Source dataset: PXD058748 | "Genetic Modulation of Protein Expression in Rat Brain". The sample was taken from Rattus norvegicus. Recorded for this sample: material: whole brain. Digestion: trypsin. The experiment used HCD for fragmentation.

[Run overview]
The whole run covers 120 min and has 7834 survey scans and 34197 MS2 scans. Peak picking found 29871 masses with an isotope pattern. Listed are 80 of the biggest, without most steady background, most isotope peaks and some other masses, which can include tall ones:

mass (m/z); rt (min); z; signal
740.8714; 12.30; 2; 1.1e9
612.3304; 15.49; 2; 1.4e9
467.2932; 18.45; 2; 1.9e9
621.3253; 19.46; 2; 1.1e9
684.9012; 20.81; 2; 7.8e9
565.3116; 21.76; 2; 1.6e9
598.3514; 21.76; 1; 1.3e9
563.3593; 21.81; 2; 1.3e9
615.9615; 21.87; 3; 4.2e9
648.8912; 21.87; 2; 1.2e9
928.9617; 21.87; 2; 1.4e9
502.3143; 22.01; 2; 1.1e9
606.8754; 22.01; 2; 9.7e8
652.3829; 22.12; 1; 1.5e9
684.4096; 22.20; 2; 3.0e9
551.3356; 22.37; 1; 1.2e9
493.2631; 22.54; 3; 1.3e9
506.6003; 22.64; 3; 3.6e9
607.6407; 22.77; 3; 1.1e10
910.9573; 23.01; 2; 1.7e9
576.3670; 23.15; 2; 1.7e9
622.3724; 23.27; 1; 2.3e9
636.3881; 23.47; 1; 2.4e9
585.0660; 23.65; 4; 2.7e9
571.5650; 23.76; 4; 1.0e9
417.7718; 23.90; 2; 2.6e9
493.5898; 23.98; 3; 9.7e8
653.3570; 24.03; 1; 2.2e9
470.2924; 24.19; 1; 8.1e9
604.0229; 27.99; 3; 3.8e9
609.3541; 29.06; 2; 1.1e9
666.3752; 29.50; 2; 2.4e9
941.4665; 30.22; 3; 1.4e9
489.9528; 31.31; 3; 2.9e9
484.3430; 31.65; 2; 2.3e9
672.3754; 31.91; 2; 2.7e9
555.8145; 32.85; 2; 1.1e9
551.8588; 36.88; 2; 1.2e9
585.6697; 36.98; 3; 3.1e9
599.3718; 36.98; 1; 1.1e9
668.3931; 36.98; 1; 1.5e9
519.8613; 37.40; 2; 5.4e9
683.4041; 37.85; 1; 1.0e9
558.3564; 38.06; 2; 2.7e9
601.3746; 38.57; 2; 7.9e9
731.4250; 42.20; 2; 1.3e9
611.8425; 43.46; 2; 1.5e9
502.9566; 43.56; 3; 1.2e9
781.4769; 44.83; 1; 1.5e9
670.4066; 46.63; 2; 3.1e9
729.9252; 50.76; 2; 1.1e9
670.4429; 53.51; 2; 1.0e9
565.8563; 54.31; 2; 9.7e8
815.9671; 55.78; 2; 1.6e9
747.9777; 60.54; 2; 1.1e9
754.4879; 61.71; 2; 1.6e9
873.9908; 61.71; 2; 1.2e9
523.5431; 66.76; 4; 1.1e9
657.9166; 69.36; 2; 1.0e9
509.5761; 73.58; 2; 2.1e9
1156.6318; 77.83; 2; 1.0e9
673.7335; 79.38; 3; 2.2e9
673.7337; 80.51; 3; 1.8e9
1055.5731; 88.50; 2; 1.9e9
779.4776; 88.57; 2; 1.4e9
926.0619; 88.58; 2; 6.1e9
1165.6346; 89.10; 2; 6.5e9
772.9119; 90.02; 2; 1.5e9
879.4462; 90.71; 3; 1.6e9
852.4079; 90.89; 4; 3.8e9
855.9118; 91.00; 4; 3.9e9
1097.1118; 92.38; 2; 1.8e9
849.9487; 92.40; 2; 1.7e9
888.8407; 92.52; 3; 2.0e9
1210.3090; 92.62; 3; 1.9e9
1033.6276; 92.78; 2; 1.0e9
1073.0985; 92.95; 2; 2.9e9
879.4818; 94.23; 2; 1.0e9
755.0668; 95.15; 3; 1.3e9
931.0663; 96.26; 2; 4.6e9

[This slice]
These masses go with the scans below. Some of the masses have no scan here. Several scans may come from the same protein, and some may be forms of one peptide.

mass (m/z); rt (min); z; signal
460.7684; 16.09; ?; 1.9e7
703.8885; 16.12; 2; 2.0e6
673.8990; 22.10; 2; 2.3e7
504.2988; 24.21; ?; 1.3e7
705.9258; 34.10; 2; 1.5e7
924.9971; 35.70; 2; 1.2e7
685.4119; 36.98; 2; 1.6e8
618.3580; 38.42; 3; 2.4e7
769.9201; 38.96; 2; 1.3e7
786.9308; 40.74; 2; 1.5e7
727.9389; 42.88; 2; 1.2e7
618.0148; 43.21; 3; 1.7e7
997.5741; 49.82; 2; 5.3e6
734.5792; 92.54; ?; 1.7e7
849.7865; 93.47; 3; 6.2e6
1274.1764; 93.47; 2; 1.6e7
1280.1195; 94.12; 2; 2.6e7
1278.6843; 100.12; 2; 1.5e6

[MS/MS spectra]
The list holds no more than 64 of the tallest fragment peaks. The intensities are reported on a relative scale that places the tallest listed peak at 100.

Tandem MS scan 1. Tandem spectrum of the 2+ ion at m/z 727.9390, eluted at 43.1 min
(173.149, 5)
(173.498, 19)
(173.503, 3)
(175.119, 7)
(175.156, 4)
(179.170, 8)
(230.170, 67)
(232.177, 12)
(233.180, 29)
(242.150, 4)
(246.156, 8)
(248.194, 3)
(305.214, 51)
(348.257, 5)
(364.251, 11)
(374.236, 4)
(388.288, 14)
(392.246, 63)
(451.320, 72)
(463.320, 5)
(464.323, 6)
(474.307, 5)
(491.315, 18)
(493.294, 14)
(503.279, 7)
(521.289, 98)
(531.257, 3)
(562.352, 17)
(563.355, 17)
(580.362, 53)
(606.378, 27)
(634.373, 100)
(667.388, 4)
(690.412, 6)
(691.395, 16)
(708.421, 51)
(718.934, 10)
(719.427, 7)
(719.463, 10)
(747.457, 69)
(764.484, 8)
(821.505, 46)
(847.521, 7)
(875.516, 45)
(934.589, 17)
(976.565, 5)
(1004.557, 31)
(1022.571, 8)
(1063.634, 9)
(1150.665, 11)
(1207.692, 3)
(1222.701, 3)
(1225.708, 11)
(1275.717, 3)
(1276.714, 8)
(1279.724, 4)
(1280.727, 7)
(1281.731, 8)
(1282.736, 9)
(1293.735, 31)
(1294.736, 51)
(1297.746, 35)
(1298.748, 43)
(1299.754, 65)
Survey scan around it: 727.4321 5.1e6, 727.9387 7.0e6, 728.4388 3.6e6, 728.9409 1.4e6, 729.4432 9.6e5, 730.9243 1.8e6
Explained peaks:
b3+: 634.37
b2+: 521.29
y1+: 451.32
b4+: 747.46
b1+: 392.25
y2+: 580.36
y3+: 708.42
cleaved tag: 305.21
y4+: 821.51
b5+: 875.52
b6+: 1004.56
a3+: 606.38
y2-H2O+: 562.35
y5+: 934.59
y3-NH3+: 691.40
a2+: 493.29
a1+: 364.25
p-H2O++: 718.93
a4+: 719.46
y6+: 1063.63
a5+: 847.52
b2-H2O+: 503.28
p-NH3++: 719.43
y3-H2O+: 690.41
a6+: 976.57
internal-LQ: 242.15
Leading candidate: [TMTpro]-SEILQEK[TMTpro] (prob. 0.75) / [TMTpro]-SELLQEK[TMTpro] (prob. 0.10) / [TMTpro]-SELIQEK[TMTpro] (prob. 0.10)
From: Nuclear mitotic apparatus protein 1 (Numa1, F1LW91)

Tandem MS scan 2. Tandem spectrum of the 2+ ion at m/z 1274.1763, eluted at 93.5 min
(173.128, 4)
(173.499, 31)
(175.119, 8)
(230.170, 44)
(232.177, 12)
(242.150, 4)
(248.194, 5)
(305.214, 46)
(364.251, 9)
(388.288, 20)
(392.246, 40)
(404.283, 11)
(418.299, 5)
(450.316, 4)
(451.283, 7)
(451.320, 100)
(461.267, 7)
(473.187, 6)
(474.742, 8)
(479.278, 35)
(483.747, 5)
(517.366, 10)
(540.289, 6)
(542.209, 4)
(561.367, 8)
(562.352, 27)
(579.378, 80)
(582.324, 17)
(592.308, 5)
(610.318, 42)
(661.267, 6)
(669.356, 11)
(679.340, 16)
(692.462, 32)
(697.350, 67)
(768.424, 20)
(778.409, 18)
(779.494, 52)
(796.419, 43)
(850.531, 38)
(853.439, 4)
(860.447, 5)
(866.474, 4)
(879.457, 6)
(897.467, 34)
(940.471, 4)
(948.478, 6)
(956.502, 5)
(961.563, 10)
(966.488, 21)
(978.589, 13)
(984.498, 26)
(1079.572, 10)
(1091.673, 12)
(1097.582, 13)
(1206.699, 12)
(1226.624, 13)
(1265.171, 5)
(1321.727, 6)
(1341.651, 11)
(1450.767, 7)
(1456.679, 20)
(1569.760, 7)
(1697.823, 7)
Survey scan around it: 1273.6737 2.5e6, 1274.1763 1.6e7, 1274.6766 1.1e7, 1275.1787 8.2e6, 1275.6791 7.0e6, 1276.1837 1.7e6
Explained peaks:
y1+: 451.32
y2+: 579.38
b4+: 697.35
y4+: 779.49
cleaved tag: 305.21
b5+: 796.42
b3+: 610.32
b1+: 392.25
y5+: 850.53
b2+: 479.28
b6+: 897.47
y3+: 692.46
y2-NH3+: 562.35
b7+: 984.50
b7-H2O+: 966.49
a5+: 768.42
b11+: 1456.68
b5-H2O+: 778.41
a3+: 582.32
b4-H2O+: 679.34
y6+: 978.59
b8+: 1097.58
b9+: 1226.62
y7+: 1091.67
y8+: 1206.70
b10+: 1341.65
a4+: 669.36
b8-H2O+: 1079.57
y6-NH3+: 961.56
a1+: 364.25
y2-H2O+: 561.37
b12+: 1569.76
a2+: 451.28
b2-H2O+: 461.27
b13+: 1697.82
y10+: 1450.77
y9+: 1321.73
b6-H2O+: 879.46
internal-LEDD: 473.19
a7+: 956.50
b3-H2O+: 592.31
p-H2O++: 1265.17
internal-LQ: 242.15
Leading candidate: [TMTpro]-SSMSVTSLEDDLQASIQK[TMTpro] (prob. 0.99)
From: Sideroflexin-1 (Sfxn1, Q63965)

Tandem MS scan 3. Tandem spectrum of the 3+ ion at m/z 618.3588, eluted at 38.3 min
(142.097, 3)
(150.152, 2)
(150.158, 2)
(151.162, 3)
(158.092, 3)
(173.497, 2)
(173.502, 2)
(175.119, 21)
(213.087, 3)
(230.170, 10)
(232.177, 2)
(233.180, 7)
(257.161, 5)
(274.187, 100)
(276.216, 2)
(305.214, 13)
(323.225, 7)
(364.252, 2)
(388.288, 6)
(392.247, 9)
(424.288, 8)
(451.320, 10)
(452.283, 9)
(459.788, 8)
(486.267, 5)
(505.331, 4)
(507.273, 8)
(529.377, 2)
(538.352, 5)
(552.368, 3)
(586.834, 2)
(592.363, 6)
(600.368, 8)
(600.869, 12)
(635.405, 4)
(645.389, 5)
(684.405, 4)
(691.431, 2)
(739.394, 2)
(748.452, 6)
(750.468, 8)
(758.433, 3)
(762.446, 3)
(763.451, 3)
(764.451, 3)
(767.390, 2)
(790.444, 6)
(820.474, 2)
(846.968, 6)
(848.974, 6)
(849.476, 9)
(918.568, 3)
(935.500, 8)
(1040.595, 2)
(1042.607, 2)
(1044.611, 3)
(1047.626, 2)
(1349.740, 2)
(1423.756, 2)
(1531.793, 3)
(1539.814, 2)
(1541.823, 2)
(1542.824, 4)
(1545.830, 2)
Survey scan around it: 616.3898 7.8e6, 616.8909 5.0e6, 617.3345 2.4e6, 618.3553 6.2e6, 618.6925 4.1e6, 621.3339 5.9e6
Explained peaks:
y2+: 274.19
y1+: 175.12
cleaved tag: 305.21
b1+: 392.25
y5++: 459.79
b6+: 935.50
b9++: 790.44
b3+: 592.36
y2-NH3+: 257.16
y4+: 486.27
internal-DK[TMTpro]P: 645.39
b7++: 684.41
b2+: 505.33
y5+: 918.57
y1-NH3+: 158.09
internal-PD: 213.09
b4+: 691.43
b5+: 820.47
a1+: 364.25
Leading candidate: [TMTpro]-SISVEDK[TMTpro]PDVR (prob. 0.99)
From: Stonin-2 (Ston2, D4AB66)

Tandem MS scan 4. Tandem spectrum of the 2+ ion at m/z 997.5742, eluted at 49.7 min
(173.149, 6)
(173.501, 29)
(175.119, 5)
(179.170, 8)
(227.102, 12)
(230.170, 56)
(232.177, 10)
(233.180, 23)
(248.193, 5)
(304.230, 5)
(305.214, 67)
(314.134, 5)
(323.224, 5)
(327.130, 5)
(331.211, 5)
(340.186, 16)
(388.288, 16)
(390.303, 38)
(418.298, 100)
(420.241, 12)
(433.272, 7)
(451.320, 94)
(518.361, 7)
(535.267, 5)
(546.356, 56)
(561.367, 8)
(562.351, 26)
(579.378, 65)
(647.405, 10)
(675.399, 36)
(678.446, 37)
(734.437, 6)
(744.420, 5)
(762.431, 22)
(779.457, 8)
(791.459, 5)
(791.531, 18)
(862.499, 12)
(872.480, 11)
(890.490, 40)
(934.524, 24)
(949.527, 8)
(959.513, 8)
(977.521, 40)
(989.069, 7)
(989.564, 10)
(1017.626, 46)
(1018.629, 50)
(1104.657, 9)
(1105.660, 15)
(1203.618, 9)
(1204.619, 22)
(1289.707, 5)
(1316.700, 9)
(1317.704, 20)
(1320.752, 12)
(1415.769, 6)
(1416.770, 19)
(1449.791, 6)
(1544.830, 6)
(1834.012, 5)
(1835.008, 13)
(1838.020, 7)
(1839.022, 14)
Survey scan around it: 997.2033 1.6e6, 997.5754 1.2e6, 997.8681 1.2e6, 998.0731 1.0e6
Explained peaks:
b1+: 418.30
y1+: 451.32
cleaved tag: 305.21
y2+: 579.38
b2+: 546.36
y6+ 13C: 1018.63
y6+: 1017.63
b6+: 977.52
b5+: 890.49
a1+: 390.30
y3+: 678.45
b3+: 675.40
y2-NH3+: 562.35
b4+: 762.43
y4+: 791.53
internal-PEL: 340.19
internal-PE: 227.10
a5+: 862.50
b5-H2O+: 872.48
a3+: 647.41
p-NH3++ 13C: 989.56
b8+: 1203.62
b9+: 1316.70
y7+: 1104.66
a6+: 949.53
y2-H2O+: 561.37
b6-H2O+: 959.51
p-NH3++: 989.07
a2+: 518.36
a4+: 734.44
b10+: 1415.77
b4-H2O+: 744.42
internal-SPE: 314.13
Leading candidate: [TMTpro]-LQESQSPELVQK[TMTpro] (prob. 0.99)
From: Protein OS-9 (Os9, Q5RKH6)

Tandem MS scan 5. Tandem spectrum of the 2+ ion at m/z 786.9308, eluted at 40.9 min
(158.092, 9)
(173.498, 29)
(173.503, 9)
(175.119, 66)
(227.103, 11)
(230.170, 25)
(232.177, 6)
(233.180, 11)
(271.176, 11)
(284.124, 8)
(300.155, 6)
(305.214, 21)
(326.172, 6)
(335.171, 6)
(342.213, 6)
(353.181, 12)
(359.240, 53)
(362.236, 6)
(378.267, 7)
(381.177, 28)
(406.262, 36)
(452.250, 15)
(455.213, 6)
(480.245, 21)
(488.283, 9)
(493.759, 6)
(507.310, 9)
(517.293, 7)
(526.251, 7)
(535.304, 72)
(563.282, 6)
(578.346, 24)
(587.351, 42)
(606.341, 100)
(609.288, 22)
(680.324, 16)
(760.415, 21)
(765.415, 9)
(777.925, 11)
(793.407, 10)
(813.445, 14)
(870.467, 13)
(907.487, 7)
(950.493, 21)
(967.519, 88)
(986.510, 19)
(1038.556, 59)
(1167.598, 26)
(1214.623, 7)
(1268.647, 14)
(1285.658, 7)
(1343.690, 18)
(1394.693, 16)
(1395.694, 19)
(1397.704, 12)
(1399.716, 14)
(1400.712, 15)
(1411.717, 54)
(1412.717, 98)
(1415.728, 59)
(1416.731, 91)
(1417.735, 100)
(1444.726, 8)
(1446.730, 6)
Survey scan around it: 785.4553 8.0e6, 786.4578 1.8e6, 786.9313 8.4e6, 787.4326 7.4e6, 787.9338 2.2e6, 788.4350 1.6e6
Explained peaks:
b3+: 606.34
y9+: 967.52
b2+: 535.30
y1+: 175.12
y10+: 1038.56
y3+: 359.24
y5+: 587.35
b1+: 406.26
internal-PGPE: 381.18
y11+: 1167.60
a3+: 578.35
internal-PGPEVE: 609.29
cleaved tag: 305.21
internal-PGPEV: 480.25
b5+: 760.42
y9-NH3+: 950.49
b7+: 986.51
y7+: 813.45
y8+: 870.47
y2-NH3+: 271.18
p-H2O++: 777.93
internal-PE: 227.10
y4+: 488.28
a2+: 507.31
y1-NH3+: 158.09
internal-GPE: 284.12
a1+: 378.27
b2-H2O+: 517.29
b10+: 1285.66
b9+: 1214.62
internal-PEVEA: 526.25
internal-PEV: 326.17
internal-PEVE: 455.21
y3-NH3+: 342.21
internal-VEA: 300.16
Leading candidate: [TMTpro]-TEAPGPEVEALR (prob. 0.99)
From: Nuclear mitotic apparatus protein 1 (Numa1, F1LW91)

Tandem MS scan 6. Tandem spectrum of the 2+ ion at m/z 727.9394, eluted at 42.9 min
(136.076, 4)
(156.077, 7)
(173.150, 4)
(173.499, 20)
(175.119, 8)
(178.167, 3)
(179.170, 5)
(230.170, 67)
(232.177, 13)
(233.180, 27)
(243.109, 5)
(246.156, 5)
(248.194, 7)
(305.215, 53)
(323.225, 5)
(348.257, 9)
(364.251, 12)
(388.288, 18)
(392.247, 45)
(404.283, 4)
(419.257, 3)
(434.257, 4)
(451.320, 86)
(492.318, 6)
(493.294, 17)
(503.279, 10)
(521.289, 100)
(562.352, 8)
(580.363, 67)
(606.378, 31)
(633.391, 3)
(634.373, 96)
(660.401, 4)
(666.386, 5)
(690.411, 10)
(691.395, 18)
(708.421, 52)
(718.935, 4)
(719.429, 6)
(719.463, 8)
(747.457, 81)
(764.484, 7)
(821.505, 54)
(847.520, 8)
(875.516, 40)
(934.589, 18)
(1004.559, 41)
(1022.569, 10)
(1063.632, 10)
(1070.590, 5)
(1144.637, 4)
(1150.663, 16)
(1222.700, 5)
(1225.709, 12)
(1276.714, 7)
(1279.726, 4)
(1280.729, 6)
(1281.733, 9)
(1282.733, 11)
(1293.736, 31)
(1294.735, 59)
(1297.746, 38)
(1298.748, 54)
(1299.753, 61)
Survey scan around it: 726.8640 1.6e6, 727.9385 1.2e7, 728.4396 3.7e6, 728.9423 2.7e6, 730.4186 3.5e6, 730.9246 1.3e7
Explained peaks:
b2+: 521.29
b3+: 634.37
y1+: 451.32
b4+: 747.46
y2+: 580.36
y4+: 821.51
cleaved tag: 305.22
y3+: 708.42
b1+: 392.25
b6+: 1004.56
b5+: 875.52
a3+: 606.38
y5+: 934.59
y3-NH3+: 691.40
a2+: 493.29
a1+: 364.25
y3-H2O+: 690.41
y6+: 1063.63
b2-H2O+: 503.28
y2-H2O+: 562.35
a4+: 719.46
a5+: 847.52
p-NH3++: 719.43
p-H2O++: 718.94
Leading candidate: [TMTpro]-SEILQEK[TMTpro] (prob. 0.75) / [TMTpro]-SELLQEK[TMTpro] (prob. 0.10) / [TMTpro]-SELIQEK[TMTpro] (prob. 0.10)
From: Nuclear mitotic apparatus protein 1 (Numa1, F1LW91)

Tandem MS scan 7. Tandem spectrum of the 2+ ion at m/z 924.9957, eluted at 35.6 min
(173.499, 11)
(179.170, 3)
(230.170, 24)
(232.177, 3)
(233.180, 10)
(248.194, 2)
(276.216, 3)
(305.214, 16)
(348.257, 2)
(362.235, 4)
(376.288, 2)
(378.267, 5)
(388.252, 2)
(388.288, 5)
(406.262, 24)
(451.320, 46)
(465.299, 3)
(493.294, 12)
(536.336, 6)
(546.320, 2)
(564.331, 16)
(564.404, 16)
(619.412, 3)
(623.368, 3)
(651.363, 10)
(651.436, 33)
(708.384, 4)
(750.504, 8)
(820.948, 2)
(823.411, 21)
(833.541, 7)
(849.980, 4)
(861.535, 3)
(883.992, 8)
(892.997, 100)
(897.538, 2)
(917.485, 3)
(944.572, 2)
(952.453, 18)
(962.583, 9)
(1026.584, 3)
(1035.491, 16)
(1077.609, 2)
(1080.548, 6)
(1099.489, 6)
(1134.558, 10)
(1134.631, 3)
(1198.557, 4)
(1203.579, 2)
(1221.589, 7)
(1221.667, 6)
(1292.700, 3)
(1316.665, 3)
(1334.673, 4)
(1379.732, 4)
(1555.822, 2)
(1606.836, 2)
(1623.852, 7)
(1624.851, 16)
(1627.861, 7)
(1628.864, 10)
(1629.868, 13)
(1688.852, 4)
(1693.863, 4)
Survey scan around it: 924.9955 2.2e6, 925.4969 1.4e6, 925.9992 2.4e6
Explained peaks:
p-CH4SO++: 893.00
y1+: 451.32
y3+: 651.44
b5+: 823.41
y2+: 564.40
cleaved tag: 305.21
b7-CH4SO+: 1035.49
a2+: 493.29
b8-CH4SO+: 1134.56
y6-CH4SO+: 962.58
y4+: 750.50
b9-CH4SO+: 1221.59
b7+: 1099.49
b8+: 1198.56
b10-CH4SO+: 1334.67
y5-H2O+: 861.54
y6+: 1026.58
Leading candidate: [TMTpro]-DTTNSM[Oxidation]EVSIK[TMTpro] (prob. 0.50) / [TMTpro]-DTTNSM[Oxidation]VESIK[TMTpro] (prob. 0.25)

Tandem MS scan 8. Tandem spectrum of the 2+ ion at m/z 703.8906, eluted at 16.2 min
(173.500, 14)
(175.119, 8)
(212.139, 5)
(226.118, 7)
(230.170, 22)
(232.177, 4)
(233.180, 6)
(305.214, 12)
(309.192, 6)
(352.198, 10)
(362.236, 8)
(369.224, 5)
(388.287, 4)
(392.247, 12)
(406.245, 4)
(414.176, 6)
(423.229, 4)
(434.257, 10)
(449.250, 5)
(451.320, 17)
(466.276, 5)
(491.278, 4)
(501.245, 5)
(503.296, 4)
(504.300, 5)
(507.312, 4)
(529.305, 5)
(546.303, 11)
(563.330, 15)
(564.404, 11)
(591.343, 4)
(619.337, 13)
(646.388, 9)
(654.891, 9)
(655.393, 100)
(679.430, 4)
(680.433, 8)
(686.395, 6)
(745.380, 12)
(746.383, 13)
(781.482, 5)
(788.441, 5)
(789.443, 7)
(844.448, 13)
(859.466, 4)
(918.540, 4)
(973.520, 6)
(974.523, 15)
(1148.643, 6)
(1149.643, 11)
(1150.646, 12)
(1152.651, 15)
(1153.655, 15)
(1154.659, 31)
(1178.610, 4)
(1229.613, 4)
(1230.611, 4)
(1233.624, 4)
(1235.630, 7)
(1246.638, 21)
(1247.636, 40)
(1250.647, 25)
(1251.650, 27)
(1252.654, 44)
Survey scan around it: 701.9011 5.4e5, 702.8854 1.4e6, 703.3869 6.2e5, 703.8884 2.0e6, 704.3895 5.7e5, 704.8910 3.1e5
Explained peaks:
y5+: 563.33
b4+: 619.34
b6+: 844.45
cleaved tag: 305.21
y5-NH3+: 546.30
y3-NH3+: 352.20
b1+: 434.26
y1+: 175.12
y10+: 973.52
y7+: 788.44
y4-NH3+: 449.25
y3+: 369.22
y4+: 466.28
a4+: 591.34
b2+: 491.28
Leading candidate: [TMTpro]-EGGAPQPPPPR (prob. 0.99)
From: MTCL family member 3 (Mtcl3, A0ABK0L8H3)

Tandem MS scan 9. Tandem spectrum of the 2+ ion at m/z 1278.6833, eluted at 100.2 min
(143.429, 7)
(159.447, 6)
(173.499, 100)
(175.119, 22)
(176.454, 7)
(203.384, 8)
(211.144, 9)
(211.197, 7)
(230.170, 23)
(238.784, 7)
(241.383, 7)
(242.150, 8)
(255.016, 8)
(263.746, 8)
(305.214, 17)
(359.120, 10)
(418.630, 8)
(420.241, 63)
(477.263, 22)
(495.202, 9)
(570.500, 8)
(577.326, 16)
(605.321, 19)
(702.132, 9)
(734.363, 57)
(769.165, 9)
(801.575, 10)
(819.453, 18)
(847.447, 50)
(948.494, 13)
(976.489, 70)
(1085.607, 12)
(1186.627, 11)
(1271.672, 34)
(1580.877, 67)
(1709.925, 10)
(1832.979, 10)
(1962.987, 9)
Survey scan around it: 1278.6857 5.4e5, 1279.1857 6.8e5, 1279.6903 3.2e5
Explained peaks:
b6+: 976.49
y13+: 1580.88
b1+: 420.24
b4+: 734.36
b5+: 847.45
y10+: 1271.67
b2+: 477.26
y1+: 175.12
b3+: 605.32
a5+: 819.45
cleaved tag: 305.21
a3+: 577.33
a6+: 948.49
y8+: 1085.61
b8+: 1186.63
y14+: 1709.93
internal-PL: 211.14
internal-QL: 242.15
Leading candidate: [TMTpro]-DGQELEPLVGEQLLQLWER (prob. 0.99)
From: 3'-5' RNA helicase YTHDC2 (Ythdc2, A0A8I5ZKH1)

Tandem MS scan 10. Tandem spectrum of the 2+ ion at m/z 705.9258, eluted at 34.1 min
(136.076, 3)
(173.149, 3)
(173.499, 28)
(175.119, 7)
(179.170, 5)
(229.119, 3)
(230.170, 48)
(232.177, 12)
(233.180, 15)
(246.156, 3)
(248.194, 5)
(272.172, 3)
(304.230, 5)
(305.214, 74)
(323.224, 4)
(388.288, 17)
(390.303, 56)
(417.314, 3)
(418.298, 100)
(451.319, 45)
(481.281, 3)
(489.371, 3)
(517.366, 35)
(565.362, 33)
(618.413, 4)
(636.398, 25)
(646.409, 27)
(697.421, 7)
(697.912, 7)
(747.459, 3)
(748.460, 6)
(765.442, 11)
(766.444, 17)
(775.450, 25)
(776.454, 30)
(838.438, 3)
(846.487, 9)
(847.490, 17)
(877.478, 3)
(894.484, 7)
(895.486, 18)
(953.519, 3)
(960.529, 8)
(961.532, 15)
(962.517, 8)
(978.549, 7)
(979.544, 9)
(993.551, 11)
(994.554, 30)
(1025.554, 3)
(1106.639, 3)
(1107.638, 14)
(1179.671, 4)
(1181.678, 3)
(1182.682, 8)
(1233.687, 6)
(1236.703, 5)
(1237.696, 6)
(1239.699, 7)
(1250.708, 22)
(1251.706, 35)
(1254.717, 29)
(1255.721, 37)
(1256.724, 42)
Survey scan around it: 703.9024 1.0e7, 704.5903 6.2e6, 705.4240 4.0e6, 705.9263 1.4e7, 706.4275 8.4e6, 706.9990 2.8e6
Explained peaks:
b1+: 418.30
cleaved tag: 305.21
a1+: 390.30
y1+: 451.32
b2+: 517.37
y2+: 565.36
b3+: 646.41
y3+: 636.40
b4+: 775.45
y4+: 765.44
y6+: 993.55
b5+: 846.49
b6+: 960.53
y5+: 894.48
a3+: 618.41
a4+: 747.46
a2+: 489.37
Leading candidate: [TMTpro]-IVEEANK[TMTpro] (prob. 0.99)
From: Heme oxygenase 2 (Hmox2, P23711)

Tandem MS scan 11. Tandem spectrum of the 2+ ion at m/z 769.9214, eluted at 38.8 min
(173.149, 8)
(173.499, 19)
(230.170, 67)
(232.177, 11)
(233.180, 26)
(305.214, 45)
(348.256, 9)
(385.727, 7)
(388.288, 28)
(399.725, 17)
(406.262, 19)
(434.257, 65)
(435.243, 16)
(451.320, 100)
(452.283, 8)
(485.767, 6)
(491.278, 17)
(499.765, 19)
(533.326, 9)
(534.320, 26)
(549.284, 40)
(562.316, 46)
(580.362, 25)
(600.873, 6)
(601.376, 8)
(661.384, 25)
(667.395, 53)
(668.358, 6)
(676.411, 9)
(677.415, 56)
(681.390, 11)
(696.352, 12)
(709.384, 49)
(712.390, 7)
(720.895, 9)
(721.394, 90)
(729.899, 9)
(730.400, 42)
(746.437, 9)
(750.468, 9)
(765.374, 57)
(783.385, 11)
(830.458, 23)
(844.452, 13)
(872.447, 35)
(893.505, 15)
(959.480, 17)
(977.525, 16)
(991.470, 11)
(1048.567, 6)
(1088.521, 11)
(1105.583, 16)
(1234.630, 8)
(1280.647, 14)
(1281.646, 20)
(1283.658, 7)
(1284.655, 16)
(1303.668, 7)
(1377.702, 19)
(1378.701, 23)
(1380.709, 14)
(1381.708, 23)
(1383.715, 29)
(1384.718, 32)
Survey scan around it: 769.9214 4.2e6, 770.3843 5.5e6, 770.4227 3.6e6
Explained peaks:
y1+: 451.32
b1+: 434.26
y3+: 667.40
b4+: 709.38
b3+: 562.32
cleaved tag: 305.21
b5+: 872.45
a3+: 534.32
y2+: 580.36
y4+: 830.46
a1+: 406.26
b2+: 491.28
b6+: 959.48
y7+: 1105.58
y5+: 977.53
a5+: 844.45
a4+: 681.39
b7+: 1088.52
y6+: 1048.57
Leading candidate: [TMTpro]-EGAFYSEK[TMTpro] (prob. 0.99)
From: Acid sphingomyelinase-like phosphodiesterase (Smpdl3b, Q4V7D9)

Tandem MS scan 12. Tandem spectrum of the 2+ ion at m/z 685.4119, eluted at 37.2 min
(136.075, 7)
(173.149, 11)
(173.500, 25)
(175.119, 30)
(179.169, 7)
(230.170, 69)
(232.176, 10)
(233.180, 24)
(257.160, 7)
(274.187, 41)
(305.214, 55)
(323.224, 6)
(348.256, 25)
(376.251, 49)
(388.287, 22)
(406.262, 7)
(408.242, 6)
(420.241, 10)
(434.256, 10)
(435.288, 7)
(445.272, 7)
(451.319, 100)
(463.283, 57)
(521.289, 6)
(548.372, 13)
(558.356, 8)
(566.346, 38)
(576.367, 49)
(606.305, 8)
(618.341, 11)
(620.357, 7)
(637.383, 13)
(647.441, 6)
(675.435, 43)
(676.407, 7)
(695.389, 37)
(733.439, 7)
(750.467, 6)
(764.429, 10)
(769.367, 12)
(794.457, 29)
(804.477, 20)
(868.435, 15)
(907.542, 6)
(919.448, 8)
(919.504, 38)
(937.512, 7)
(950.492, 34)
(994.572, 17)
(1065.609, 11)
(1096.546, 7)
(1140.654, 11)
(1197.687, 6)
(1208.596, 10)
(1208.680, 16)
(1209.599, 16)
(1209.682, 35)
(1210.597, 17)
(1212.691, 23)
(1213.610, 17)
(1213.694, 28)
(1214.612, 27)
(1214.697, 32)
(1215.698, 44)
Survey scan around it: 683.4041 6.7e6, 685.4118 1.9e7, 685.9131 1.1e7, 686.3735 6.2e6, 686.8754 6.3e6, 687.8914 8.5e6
Explained peaks:
y1+: 451.32
cleaved tag: 305.21
b6+: 919.50
y3+: 637.38
b1+: 434.26
b3+: 620.36
a1+: 406.26
b4+: 733.44
p-H2O++: 676.41
y4+: 750.47
b2+: 521.29
Leading candidate: [TMTpro]-ESVLGEK[TMTpro] (prob. 0.90)
From: Stonin-2 (Ston2, D4AB66)
Looks chimeric with: [TMTpro]-DGEYVVEVR/2 at m/z 685.37, with y1+ 175.12, y2+ 274.19, b3+ 606.31, y6+ 764.43, b4+ 769.37, b5+ 868.44, y8+ 950.49, b7+ 1096.55

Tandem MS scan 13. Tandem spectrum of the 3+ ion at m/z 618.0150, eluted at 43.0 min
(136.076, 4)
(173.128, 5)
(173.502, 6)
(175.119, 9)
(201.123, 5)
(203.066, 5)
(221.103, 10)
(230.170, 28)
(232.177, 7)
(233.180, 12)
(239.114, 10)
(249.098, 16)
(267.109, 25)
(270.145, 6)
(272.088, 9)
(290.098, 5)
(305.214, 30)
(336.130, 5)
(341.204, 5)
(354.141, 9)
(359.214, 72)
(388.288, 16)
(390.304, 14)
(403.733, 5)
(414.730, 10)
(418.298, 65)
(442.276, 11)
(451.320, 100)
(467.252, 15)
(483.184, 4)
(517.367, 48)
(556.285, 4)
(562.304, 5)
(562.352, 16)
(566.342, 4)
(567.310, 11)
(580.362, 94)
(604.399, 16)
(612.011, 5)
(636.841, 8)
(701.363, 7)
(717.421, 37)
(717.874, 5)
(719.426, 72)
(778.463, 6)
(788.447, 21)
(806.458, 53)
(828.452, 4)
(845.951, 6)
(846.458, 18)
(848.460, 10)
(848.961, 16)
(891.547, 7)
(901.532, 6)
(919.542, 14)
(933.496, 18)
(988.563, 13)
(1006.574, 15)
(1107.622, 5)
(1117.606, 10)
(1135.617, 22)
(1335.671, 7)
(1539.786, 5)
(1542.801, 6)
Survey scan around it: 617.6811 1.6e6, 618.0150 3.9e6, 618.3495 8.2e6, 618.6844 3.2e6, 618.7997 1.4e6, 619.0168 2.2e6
Explained peaks:
y1+: 451.32
y2+: 580.36
y3++: 359.21
b4+: 719.43
b1+: 418.30
b5+: 806.46
b2+: 517.37
y3+: 717.42
cleaved tag: 305.21
internal-EH: 267.11
b8+: 1135.62
b5-H2O+: 788.45
y5+: 933.50
y4+: 846.46
internal-EH-H2O: 249.10
b3+: 604.40
y2-H2O+: 562.35
y5++: 467.25
b7+: 1006.57
b6+: 919.54
a1+: 390.30
b7-H2O+: 988.56
y7++: 567.31
internal-EH-CO: 239.11
b8-H2O+: 1117.61
y4-H2O++: 414.73
internal-SDS-H2O: 272.09
internal-SEH: 354.14
b9++: 636.84
y9+: 1335.67
a6+: 891.55
b10++: 701.36
b6-H2O+: 901.53
a5+: 778.46
internal-SL-CO: 173.13
y10++: 717.87
internal-SL: 201.12
internal-SD: 203.07
a8+: 1107.62
p-H2O+++: 612.01
internal-SEH-H2O: 336.13
internal-SDS: 290.10
internal-SEHE: 483.18
y4-H2O+: 828.45
Leading candidate: [TMTpro]-LVSDSLSEHEK[TMTpro] (prob. 0.99)
From: Zinc finger RNA-binding protein (Zfr, Q562A2)

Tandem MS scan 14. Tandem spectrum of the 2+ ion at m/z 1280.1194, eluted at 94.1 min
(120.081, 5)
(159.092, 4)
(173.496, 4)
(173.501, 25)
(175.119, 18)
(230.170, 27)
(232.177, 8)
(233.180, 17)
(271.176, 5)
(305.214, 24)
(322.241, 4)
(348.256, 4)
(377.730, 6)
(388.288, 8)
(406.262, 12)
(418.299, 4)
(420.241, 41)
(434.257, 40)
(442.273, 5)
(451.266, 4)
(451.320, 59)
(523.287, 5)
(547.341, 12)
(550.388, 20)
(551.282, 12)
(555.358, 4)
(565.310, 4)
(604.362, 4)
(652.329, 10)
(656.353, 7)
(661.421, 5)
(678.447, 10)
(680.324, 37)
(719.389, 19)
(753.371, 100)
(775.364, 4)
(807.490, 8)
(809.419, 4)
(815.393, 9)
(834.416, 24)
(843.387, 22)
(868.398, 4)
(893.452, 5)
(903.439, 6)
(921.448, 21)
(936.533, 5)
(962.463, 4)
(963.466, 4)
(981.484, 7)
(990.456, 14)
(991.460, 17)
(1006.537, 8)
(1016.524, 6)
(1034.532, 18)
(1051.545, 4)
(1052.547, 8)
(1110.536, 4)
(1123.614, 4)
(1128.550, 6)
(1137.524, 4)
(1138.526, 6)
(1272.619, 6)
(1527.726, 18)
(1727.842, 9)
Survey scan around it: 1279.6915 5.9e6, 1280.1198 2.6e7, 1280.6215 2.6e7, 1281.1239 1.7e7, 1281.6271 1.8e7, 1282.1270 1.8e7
Explained peaks:
y1+: 451.32
b1+: 420.24
b3+: 680.32
cleaved tag: 305.21
b4+: 843.39
y2+: 550.39
b5+ 13C: 991.46
b5+: 990.46
b2+: 551.28
y3+: 678.45
a3+: 652.33
a4+: 815.39
y4+: 807.49
y3-NH3+: 661.42
y5+: 936.53
a2+: 523.29
immonium F: 120.08
immonium W: 159.09
a5+ 13C: 963.47
a5+: 962.46
b6+: 1137.52
Leading candidate: [TMTpro]-DMEYFFGENWEEQVK[TMTpro] (prob. 0.99)
From: Heme oxygenase 2 (Hmox2, P23711)

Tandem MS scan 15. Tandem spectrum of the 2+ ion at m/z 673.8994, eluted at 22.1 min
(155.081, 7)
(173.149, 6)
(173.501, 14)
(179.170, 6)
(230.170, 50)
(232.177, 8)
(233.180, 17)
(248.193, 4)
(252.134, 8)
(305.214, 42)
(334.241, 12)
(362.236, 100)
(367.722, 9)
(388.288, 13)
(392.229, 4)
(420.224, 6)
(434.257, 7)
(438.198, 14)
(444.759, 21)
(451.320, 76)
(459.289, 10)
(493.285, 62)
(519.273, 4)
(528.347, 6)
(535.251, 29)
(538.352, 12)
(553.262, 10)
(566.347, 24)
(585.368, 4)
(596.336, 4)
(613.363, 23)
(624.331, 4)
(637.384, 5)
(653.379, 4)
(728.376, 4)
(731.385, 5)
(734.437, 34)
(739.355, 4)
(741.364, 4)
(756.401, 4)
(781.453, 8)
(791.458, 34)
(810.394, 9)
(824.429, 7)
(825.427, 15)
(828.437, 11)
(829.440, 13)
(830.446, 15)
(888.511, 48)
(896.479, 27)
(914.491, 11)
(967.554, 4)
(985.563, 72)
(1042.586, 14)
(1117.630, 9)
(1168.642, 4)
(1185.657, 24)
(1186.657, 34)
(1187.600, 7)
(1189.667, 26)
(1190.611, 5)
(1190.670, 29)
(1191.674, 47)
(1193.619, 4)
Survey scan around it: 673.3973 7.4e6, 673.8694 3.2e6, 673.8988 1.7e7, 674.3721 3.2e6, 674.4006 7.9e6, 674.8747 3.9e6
Explained peaks:
b1+: 362.24
y1+: 451.32
y7+: 985.56
y7++: 493.29
y6+: 888.51
cleaved tag: 305.21
y5+: 791.46
y4+: 734.44
internal-PPGPAD: 535.25
b7+: 896.48
y2+: 566.35
b4+: 613.36
y6++: 444.76
internal-PGPAD: 438.20
a1+: 334.24
b2+: 459.29
y4++: 367.72
internal-PPG: 252.13
b6+: 781.45
internal-PG: 155.08
internal-PPGPA: 420.22
a3+: 528.35
y3+: 637.38
a4+: 585.37
y7-H2O+: 967.55
Leading candidate: [TMTpro]-GPPGPADK[TMTpro] (prob. 0.99)
From: Exosome RNA helicase MTR4 (Mtrex, A0A8I5ZXU0)

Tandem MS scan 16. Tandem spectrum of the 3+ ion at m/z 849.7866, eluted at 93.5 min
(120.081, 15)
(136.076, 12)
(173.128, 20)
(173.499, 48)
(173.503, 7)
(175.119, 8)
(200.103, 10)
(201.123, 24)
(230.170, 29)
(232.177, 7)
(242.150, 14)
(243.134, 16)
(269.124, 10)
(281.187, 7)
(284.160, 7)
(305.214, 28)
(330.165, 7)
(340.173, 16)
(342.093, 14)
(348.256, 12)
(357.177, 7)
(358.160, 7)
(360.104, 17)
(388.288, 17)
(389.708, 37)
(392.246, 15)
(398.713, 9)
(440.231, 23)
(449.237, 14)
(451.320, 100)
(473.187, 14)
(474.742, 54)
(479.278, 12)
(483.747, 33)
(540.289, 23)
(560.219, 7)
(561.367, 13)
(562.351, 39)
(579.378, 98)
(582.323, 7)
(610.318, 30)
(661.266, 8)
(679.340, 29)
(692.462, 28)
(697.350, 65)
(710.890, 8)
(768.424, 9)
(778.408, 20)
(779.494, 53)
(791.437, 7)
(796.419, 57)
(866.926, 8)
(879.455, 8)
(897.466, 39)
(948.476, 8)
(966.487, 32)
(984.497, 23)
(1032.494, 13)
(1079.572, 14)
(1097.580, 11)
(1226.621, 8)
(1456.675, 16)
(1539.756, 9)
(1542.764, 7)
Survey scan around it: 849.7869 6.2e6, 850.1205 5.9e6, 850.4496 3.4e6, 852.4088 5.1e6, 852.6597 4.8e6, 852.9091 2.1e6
Same neutral mass as scan 2, at another charge and at about the same time. Recurring here: scan 2's b7+, b8+, b9+, b11+, y1+, y2+, y3+ and y4+.
Explained peaks:
y1+: 451.32
y2+: 579.38
b4+: 697.35
b5+: 796.42
y4+: 779.49
b6+: 897.47
y2-NH3+: 562.35
b7-H2O+: 966.49
b3+: 610.32
b4-H2O+: 679.34
cleaved tag: 305.21
y3+: 692.46
internal-VT: 201.12
b7+: 984.50
b5-H2O+: 778.41
internal-VT-CO: 173.13
internal-EDD: 360.10
b11+: 1456.68
internal-LE: 243.13
b1+: 392.25
internal-LEDD: 473.19
internal-EDD-H2O: 342.09
internal-LQ: 242.15
b8-H2O+: 1079.57
y2-H2O+: 561.37
b2+: 479.28
b8+: 1097.58
internal-QA: 200.10
a5+: 768.42
b9+: 1226.62
b6-H2O+: 879.46
internal-LED: 358.16
internal-DLQ: 357.18
a3+: 582.32
internal-SLE: 330.17
Leading candidate: [TMTpro]-SSMSVTSLEDDLQASIQK[TMTpro] (prob. 0.99)
From: Sideroflexin-1 (Sfxn1, Q63965)

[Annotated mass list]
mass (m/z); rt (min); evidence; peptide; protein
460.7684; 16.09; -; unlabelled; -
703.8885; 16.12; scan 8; [TMTpro]-EGGAPQPPPPR; Mtcl3
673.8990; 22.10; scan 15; [TMTpro]-GPPGPADK[TMTpro]; Mtrex
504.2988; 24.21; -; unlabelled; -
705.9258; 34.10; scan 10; [TMTpro]-IVEEANK[TMTpro]; Hmox2
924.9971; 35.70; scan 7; [TMTpro]-DTTNSM[Oxidation]EVSIK[TMTpro] (only a guess); -
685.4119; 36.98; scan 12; [TMTpro]-ESVLGEK[TMTpro]; Ston2
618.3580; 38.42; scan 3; [TMTpro]-SISVEDK[TMTpro]PDVR; Ston2
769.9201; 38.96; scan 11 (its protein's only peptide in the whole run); [TMTpro]-EGAFYSEK[TMTpro]; Smpdl3b (rests on one peptide)
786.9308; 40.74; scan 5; [TMTpro]-TEAPGPEVEALR; Numa1
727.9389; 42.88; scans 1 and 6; [TMTpro]-SEILQEK[TMTpro] (I or L uncertain); Numa1
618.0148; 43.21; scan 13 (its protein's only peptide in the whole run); [TMTpro]-LVSDSLSEHEK[TMTpro]; Zfr (rests on one peptide)
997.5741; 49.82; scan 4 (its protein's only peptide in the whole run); [TMTpro]-LQESQSPELVQK[TMTpro]; Os9 (rests on one peptide)
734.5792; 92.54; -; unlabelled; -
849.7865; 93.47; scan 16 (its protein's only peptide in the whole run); [TMTpro]-SSMSVTSLEDDLQASIQK[TMTpro]; Sfxn1 (rests on one peptide)
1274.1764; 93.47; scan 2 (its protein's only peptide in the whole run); [TMTpro]-SSMSVTSLEDDLQASIQK[TMTpro]; Sfxn1 (rests on one peptide)
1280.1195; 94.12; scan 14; [TMTpro]-DMEYFFGENWEEQVK[TMTpro]; Hmox2
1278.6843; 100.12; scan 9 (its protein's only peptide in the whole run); [TMTpro]-DGQELEPLVGEQLLQLWER; Ythdc2 (rests on one peptide)

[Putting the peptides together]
- Scans 1, 5 and 6: 2 peptides of Nuclear mitotic apparatus protein 1 (Numa1, F1LW91). These scans cover residues 378-384 and 1109-1120 of its 2106 residues.
- Scans 3 and 12: 2 peptides of Stonin-2 (Ston2, D4AB66). These scans cover residues 742-748 and 846-856 of its 895 residues.
- Scans 10 and 14: 2 peptides of Heme oxygenase 2 (Hmox2, P23711). These scans cover residues 111-125 and 218-224 of its 315 residues.